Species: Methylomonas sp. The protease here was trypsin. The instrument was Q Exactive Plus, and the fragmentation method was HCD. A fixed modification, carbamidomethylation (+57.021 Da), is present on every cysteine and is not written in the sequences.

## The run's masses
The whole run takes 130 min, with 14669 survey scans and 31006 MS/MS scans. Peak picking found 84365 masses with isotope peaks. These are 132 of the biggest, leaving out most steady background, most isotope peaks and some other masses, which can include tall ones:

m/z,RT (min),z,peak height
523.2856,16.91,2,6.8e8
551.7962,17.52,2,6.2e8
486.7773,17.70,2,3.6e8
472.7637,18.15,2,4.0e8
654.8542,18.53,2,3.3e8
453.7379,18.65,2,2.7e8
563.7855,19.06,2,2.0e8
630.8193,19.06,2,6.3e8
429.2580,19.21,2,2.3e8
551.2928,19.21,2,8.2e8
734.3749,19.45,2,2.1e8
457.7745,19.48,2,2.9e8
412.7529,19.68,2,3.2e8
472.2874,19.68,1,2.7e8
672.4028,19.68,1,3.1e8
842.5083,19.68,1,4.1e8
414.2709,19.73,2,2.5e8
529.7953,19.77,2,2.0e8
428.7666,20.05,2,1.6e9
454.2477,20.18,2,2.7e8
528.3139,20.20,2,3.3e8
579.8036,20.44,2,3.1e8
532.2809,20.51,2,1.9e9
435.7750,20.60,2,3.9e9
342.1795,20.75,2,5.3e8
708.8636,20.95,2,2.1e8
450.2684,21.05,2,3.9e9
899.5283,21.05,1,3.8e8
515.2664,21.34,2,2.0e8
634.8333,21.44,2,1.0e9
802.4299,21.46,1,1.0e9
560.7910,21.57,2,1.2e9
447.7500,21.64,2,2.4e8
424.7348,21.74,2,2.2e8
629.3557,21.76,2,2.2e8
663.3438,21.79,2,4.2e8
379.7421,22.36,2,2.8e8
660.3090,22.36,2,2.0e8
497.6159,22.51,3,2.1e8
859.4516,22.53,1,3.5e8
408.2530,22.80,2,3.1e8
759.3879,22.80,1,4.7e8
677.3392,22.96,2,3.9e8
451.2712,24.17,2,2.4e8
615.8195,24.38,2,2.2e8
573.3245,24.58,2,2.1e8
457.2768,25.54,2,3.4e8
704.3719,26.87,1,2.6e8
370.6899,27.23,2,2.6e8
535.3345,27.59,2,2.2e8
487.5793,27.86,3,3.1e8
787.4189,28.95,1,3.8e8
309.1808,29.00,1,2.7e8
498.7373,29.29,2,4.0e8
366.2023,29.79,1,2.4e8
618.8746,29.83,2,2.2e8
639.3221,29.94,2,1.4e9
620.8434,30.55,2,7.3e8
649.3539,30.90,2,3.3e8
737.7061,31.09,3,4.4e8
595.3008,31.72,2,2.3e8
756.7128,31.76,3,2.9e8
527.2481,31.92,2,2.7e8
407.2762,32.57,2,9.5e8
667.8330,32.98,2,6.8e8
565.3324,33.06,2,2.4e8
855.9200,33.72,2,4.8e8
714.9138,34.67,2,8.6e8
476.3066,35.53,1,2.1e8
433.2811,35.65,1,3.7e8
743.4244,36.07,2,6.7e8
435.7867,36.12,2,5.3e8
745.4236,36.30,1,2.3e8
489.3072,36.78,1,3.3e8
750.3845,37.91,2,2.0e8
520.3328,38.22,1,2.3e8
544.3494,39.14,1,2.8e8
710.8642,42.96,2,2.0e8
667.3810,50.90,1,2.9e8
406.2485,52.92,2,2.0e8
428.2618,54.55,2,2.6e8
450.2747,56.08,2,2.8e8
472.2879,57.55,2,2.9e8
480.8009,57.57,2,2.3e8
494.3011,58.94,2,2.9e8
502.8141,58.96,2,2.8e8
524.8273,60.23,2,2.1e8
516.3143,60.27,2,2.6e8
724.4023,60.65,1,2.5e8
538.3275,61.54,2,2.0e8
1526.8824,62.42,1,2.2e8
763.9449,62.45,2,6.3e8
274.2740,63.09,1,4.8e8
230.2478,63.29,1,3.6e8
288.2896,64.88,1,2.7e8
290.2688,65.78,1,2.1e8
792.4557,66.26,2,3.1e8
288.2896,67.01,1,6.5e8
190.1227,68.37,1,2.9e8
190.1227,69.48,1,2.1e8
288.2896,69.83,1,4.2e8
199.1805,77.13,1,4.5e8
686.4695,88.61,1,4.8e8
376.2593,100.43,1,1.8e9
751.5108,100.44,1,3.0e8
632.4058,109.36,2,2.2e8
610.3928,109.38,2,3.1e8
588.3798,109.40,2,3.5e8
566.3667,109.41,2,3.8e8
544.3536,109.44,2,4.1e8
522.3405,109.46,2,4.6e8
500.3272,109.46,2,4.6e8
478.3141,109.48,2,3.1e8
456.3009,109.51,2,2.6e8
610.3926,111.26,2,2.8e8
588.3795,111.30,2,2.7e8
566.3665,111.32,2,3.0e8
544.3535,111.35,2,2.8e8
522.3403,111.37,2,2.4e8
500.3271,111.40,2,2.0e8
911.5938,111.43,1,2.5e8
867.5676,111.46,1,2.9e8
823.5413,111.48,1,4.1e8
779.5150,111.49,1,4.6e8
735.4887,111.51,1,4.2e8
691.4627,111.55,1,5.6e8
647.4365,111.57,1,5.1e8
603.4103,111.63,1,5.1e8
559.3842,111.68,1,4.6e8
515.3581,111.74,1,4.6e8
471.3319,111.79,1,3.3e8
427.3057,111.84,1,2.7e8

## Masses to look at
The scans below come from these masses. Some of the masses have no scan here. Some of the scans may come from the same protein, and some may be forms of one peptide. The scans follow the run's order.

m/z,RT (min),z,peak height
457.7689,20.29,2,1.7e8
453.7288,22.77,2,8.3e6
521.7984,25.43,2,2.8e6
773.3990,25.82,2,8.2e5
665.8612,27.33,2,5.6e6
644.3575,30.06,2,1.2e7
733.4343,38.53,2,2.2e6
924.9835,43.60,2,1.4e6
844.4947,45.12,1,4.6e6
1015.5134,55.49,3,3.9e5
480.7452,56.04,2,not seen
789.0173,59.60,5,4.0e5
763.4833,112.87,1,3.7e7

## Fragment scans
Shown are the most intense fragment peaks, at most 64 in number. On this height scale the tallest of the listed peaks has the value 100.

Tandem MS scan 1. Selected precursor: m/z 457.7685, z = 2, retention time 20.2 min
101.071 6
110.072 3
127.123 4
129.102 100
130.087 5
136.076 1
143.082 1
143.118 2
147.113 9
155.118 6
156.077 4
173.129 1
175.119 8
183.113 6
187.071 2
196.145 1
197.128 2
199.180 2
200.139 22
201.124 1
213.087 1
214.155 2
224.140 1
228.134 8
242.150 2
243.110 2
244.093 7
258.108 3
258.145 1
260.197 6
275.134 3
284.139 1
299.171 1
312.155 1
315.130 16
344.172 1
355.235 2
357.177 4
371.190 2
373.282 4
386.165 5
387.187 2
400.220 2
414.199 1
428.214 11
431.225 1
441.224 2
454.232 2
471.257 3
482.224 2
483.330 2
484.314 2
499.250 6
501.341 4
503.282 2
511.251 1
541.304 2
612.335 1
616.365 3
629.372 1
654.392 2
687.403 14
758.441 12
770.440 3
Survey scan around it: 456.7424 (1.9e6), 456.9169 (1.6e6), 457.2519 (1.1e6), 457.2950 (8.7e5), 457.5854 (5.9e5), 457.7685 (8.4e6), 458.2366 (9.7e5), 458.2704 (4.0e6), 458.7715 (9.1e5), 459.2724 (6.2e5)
Top candidate: QDAILLNK
Assignment confidence: 0.75
Alternatives: QGEAVGLLK (prob. 0.10)
More than one peptide fits the precursor and some of the fragments.
Source protein: Molybdate ABC transporter substrate-binding protein (A1355_21935, A0A177NZD5, Methylomonas koyamae), if the peptide is right
Identified fragments (top candidate):
- 147.113: y1
- 244.093: b2
- 315.130: b3
- 428.214: b4
- 541.304: b5
- 129.102: y1-H2O
- 130.087: y1-NH3
- 101.071: a1
- 400.220: a4

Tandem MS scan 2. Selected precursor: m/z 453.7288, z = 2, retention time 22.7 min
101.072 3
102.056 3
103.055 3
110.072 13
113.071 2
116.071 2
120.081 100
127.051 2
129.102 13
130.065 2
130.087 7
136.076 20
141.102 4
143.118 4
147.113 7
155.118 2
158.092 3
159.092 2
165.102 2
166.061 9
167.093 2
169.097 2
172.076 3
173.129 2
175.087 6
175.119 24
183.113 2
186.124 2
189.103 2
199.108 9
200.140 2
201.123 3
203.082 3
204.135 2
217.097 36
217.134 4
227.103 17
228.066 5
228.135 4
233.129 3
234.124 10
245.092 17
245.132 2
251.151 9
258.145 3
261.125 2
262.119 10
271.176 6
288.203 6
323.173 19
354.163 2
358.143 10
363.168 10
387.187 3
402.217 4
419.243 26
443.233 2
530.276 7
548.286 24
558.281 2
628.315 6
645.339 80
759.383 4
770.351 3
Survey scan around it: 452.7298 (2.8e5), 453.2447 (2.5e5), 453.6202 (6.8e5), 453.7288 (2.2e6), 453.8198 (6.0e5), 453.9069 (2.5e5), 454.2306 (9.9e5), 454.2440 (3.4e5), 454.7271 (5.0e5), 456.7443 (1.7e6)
Top candidate: FNPEMLR
Assignment confidence: 0.99
Source protein: a variant or close relative of mannose-1-phosphate guanylyltransferase (cpsB, A0A291IJJ0, Methylomonas koyamae)
Identified fragments:
- 175.119: y1
- 288.203: y2
- 419.243: y3
- 548.286: y4
- 645.339: y5
- 323.173: y5²⁺
- 759.383: y6
- 262.119: b2
- 158.092: y1-NH3
- 271.176: y2-NH3
- 402.217: y3-NH3
- 530.276: y4-H2O
- 628.315: y5-NH3
- 245.092: b2-NH3
- 234.124: a2
- 199.108: int. PE-CO
- 227.103: int. PE
- 245.132: int. ML
- 358.143: int. PEM
- 102.056: E immonium
- 120.081: F immonium

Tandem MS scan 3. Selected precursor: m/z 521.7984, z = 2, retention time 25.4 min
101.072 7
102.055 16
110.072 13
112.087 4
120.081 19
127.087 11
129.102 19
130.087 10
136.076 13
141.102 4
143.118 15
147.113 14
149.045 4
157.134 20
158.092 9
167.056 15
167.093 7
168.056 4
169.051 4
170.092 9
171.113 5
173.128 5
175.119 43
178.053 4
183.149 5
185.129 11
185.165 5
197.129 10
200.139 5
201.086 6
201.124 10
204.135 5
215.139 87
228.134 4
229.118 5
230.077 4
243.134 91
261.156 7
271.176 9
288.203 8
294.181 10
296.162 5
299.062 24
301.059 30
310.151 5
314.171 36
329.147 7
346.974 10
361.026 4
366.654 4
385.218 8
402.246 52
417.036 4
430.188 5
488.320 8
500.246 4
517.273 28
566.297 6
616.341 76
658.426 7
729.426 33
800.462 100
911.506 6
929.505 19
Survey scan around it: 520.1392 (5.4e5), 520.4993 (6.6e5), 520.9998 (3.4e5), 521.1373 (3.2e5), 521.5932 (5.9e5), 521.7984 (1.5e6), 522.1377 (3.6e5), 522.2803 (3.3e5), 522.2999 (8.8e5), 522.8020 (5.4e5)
Top candidate: LEAIVDNLR
Assignment confidence: 0.99
Source protein: ATPase (A1356_20930, A0A291IM03, Methylomonas koyamae)
Identified fragments:
- 175.119: y1
- 288.203: y2
- 402.246: y3
- 517.273: y4
- 616.341: y5
- 729.426: y6
- 800.462: y7
- 929.505: y8
- 243.134: b2
- 314.171: b3
- 158.092: y1-NH3
- 271.176: y2-NH3
- 385.218: y3-NH3
- 500.246: y4-NH3
- 296.162: b3-H2O
- 215.139: a2
- 157.134: int. AI-CO
- 185.129: int. AI
- 200.139: int. NL-CO
- 201.086: int. EA
- 228.134: int. NL
- 230.077: int. DN
- 329.147: int. VDN
- 102.055: E immonium
- 112.087: R-NH3 immonium

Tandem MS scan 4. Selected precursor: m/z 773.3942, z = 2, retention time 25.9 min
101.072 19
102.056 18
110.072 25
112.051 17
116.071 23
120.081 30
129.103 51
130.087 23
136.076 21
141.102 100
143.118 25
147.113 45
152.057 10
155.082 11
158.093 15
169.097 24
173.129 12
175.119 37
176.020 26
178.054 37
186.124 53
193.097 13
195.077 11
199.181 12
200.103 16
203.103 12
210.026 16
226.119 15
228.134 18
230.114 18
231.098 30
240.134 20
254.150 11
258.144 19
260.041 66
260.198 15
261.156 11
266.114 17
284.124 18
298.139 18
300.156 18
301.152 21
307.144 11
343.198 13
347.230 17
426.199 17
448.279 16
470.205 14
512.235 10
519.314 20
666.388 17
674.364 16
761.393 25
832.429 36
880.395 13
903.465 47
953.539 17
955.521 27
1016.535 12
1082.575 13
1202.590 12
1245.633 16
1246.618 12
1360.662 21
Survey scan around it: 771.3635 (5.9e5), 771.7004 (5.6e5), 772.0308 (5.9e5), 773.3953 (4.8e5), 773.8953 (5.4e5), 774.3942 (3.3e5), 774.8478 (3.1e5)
Top candidate: TEIDALAASGATVGNR
Assignment confidence: 0.95
Source protein: Lipoprotein transmembrane (A1356_00495, A0AA91DCY0, Methylomonas koyamae)
Identified fragments:
- 175.119: y1
- 674.364: y7
- 761.393: y8
- 832.429: y9
- 903.465: y10
- 1016.535: y11
- 231.098: b2
- 158.093: y1-NH3
- 512.235: b5-H2O
- 203.103: a2
- 102.056: E immonium

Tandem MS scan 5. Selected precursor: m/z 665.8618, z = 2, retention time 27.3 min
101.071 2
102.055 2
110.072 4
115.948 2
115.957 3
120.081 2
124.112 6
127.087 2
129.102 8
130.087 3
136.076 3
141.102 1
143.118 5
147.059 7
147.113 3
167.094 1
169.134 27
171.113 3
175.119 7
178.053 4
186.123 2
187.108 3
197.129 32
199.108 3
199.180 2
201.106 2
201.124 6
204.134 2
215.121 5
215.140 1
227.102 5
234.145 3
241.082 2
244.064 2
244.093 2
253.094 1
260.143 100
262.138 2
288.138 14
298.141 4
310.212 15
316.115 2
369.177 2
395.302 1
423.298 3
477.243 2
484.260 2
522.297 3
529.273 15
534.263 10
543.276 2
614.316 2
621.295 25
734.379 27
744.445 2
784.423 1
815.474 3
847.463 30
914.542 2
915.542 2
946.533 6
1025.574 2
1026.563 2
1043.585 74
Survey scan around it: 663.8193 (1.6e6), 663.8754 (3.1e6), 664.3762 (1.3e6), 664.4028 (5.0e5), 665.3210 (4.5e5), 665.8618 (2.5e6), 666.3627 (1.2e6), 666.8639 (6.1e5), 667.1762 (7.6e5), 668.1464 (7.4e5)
Top candidate: (carb)-MIPVILSGGSGTR
Assignment confidence: 0.75
Source protein: mannose-1-phosphate guanylyltransferase (cpsB, A0A291IJJ0, Methylomonas koyamae), if the peptide is right
Identified fragments:
- 175.119: y1
- 477.243: y5
- 534.263: y6
- 621.295: y7
- 734.379: y8
- 847.463: y9
- 946.533: y10
- 1043.585: y11
- 522.297: y11²⁺
- 288.138: b2
- 484.260: b4
- 1025.574: y11-H2O
- 1026.563: y11-NH3
- 147.059: a1
- 260.143: a2
- 169.134: int. PV-CO
- 197.129: int. PV
- 201.124: int. LS
- 310.212: int. IPV
- 423.298: int. IPVI

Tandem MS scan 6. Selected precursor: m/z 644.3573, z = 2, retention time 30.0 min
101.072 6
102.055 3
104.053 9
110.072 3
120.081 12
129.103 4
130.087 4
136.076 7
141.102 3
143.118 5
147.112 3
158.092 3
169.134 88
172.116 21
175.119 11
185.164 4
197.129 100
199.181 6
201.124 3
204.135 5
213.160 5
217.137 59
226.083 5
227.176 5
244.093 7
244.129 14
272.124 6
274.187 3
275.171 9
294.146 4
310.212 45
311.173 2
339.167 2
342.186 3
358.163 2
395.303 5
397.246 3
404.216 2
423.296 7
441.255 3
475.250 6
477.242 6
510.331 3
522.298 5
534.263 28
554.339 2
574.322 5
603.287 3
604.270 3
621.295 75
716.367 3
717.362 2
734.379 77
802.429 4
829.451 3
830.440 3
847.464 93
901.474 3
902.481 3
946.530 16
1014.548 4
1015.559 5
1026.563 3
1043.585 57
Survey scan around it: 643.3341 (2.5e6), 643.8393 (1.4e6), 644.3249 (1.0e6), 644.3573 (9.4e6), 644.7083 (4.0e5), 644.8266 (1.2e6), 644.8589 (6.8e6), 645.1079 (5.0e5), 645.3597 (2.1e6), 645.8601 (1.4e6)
Top candidate: MIPVILSGGSGTR
Assignment confidence: 0.99
Source protein: mannose-1-phosphate guanylyltransferase (cpsB, A0A291IJJ0, Methylomonas koyamae)
Identified fragments:
- 175.119: y1
- 477.242: y5
- 534.263: y6
- 621.295: y7
- 734.379: y8
- 847.464: y9
- 946.530: y10
- 1043.585: y11
- 522.298: y11²⁺
- 342.186: b3
- 441.255: b4
- 554.339: b5
- 158.092: y1-NH3
- 603.287: y7-H2O
- 604.270: y7-NH3
- 716.367: y8-H2O
- 829.451: y9-H2O
- 830.440: y9-NH3
- 1026.563: y11-NH3
- 217.137: a2
- 169.134: int. PV-CO
- 185.164: int. VI-CO
- 197.129: int. PV
- 199.181: int. IL-CO
- 201.124: int. LS
- 213.160: int. VI
- 227.176: int. IL
- 310.212: int. IPV
- 423.296: int. IPVI
- 510.331: int. PVILS
- 104.053: M immonium

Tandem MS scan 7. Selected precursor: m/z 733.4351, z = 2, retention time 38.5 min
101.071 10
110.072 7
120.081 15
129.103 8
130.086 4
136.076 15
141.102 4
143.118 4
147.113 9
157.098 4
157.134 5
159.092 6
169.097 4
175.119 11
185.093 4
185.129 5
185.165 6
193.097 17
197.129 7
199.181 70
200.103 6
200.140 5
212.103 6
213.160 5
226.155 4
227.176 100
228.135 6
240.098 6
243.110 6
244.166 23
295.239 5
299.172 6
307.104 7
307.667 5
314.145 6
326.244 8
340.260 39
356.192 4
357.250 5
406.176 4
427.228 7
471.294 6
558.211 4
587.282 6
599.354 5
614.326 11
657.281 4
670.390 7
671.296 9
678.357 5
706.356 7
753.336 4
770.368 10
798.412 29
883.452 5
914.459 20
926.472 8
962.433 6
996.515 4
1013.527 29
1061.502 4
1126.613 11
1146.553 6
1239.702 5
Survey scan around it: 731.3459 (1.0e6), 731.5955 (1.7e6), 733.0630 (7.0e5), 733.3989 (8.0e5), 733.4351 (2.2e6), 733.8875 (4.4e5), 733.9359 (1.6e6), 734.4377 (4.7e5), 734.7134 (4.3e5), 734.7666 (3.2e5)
Top candidate: LLLIVDEAQNLPK
Assignment confidence: 0.99
Source protein: ATPase (A1356_20930, A0A291IM03, Methylomonas koyamae)
Identified fragments:
- 147.113: y1
- 244.166: y2
- 357.250: y3
- 471.294: y4
- 599.354: y5
- 670.390: y6
- 914.459: y8
- 1013.527: y9
- 1126.613: y10
- 1239.702: y11
- 227.176: b2
- 340.260: b3
- 129.103: y1-H2O
- 130.086: y1-NH3
- 226.155: y2-H2O
- 199.181: a2
- 185.165: int. IV-CO
- 200.103: int. AQ
- 200.140: int. NL-CO
- 213.160: int. IV
- 228.135: int. NL
- 243.110: int. QN
- 314.145: int. AQN
- 326.244: int. LIV
- 356.192: int. QNL
- 427.228: int. AQNL
- 101.071: Q immonium

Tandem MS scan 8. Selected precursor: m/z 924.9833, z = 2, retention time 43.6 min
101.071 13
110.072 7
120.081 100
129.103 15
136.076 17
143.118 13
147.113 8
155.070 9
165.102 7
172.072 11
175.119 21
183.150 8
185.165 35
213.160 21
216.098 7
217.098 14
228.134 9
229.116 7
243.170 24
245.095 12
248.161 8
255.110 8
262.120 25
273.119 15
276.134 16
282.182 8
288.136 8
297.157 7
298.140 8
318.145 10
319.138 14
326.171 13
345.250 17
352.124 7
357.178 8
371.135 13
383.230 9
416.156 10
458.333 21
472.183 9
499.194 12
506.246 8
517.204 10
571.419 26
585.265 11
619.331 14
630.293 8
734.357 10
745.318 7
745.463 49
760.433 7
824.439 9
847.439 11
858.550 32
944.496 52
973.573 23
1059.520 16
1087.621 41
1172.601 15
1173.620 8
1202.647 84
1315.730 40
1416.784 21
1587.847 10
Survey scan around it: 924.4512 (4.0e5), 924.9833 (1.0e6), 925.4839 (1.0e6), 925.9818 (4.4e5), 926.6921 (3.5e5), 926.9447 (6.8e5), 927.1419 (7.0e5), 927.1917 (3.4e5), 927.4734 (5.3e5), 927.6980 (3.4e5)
Top candidate: IVSTFQLDPLDLEETK selected as M+1
Assignment confidence: 0.95
Source protein: ATPase (A1356_20930, A0A291IM03, Methylomonas koyamae)
Identified fragments:
- 147.113: y1
- 248.161: y2
- 506.246: y4
- 619.331: y5
- 734.357: y6
- 847.439: y7
- 944.496: y8
- 1059.520: y9
- 1172.601: y10
- 213.160: b2
- 129.103: y1-H2O
- 282.182: b3-H2O
- 383.230: b4-H2O
- 185.165: a2
- 326.171: int. LDP
- 357.178: int. QLD
- 101.071: Q immonium
- 120.081: F immonium

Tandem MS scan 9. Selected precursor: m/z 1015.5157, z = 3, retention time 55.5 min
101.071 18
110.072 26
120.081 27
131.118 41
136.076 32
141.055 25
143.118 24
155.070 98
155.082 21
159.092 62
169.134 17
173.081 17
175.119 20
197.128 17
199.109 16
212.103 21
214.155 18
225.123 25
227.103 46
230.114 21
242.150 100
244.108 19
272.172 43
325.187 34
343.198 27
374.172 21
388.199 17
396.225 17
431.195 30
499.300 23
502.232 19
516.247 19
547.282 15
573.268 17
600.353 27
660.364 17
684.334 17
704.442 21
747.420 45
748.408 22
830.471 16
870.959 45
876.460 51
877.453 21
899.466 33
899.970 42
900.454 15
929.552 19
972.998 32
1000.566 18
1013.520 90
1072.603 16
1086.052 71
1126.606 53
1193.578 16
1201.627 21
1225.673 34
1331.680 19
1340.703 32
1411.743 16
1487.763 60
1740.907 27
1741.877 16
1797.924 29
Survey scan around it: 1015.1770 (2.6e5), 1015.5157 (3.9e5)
Top candidate: LQTAGWGGTPEFGPGVFDVIHEFTGGIPR selected as M+2
Assignment confidence: 0.90
Source protein: ATPase (A1356_20930, A0A291IM03, Methylomonas koyamae)
Identified fragments:
- 175.119: y1
- 272.172: y2
- 499.300: y5
- 600.353: y6
- 747.420: y7
- 876.460: y8
- 1013.520: y9
- 1126.606: y10
- 1225.673: y11
- 1340.703: y12
- 1487.763: y13
- 1740.907: y16
- 870.959: y16²⁺
- 1797.924: y17
- 899.466: y17²⁺
- 972.998: y18²⁺
- 1086.052: y20²⁺
- 242.150: b2
- 343.198: b3
- 225.123: b2-NH3
- 325.187: b3-H2O
- 396.225: b4-H2O
- 214.155: a2
- 155.082: int. GP
- 199.109: int. TP
- 212.103: int. GPG
- 227.103: int. PE
- 230.114: int. QT
- 244.108: int. GW
- 374.172: int. PEF
- 431.195: int. PEFG
- 516.247: int. PGVFD
- 101.071: Q immonium
- 110.072: H immonium
- 120.081: F immonium
- 159.092: W immonium
- 899.970: y17²⁺ isotope

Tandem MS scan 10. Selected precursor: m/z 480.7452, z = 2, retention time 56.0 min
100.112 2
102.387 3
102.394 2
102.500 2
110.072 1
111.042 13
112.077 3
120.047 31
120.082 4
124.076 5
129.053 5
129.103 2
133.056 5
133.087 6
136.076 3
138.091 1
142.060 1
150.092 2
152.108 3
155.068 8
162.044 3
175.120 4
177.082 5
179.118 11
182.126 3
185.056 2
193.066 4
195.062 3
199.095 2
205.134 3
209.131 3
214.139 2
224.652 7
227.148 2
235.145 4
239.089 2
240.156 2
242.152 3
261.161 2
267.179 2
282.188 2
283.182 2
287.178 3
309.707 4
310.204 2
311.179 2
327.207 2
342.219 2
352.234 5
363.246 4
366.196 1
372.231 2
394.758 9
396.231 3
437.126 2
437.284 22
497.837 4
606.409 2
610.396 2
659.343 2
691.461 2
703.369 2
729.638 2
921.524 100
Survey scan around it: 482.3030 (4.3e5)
Top candidate: no confident match

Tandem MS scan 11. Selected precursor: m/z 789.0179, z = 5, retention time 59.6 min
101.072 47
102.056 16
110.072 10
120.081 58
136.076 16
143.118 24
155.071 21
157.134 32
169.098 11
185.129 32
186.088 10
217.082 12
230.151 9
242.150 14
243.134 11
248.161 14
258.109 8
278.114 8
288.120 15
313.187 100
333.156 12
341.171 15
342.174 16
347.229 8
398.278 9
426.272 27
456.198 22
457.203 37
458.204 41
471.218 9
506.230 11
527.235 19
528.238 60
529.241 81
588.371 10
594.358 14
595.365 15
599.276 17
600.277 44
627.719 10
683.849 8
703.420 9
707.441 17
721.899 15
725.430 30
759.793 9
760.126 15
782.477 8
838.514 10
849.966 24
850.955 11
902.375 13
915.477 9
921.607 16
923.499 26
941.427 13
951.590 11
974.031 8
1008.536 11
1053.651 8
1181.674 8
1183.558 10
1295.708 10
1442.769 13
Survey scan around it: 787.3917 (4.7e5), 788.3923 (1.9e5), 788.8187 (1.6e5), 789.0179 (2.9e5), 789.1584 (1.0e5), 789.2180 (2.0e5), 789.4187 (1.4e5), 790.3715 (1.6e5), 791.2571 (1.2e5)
Top candidate: not identified

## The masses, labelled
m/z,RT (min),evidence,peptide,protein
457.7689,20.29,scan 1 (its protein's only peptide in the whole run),QDAILLNK (uncertain),"Molybdate ABC transporter substrate-binding protein (A0A177NZD5), if the peptide is right (rests on one peptide)"
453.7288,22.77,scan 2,FNPEMLR,a variant or close relative of cpsB
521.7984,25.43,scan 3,LEAIVDNLR,ATPase (A0A291IM03)
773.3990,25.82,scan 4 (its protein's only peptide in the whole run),TEIDALAASGATVGNR,Lipoprotein transmembrane (A0AA91DCY0) (rests on one peptide)
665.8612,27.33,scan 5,(carb)-MIPVILSGGSGTR (uncertain),"cpsB, if the peptide is right"
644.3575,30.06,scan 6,MIPVILSGGSGTR,cpsB
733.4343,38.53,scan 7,LLLIVDEAQNLPK,ATPase (A0A291IM03)
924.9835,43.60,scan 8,IVSTFQLDPLDLEETK selected as M+1,ATPase (A0A291IM03)
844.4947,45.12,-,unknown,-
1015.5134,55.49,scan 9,LQTAGWGGTPEFGPGVFDVIHEFTGGIPR selected as M+2,ATPase (A0A291IM03)
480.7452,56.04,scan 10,unknown,-
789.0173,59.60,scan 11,unknown,-
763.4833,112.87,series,"likely an ethoxylated polymer, one of a series 44.026 Da apart in neutral mass",-

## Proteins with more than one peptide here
- Scans 2 and 6: 2 peptides of mannose-1-phosphate guanylyltransferase (cpsB, A0A291IJJ0, Methylomonas koyamae) or of its close relatives. Scan 5 may belong here too.
- Scans 3, 7, 8 and 9: 4 peptides of ATPase (A1356_20930, A0A291IM03, Methylomonas koyamae). These scans cover residues 125-137, 183-198, 205-233 and 303-311 of its 342 residues.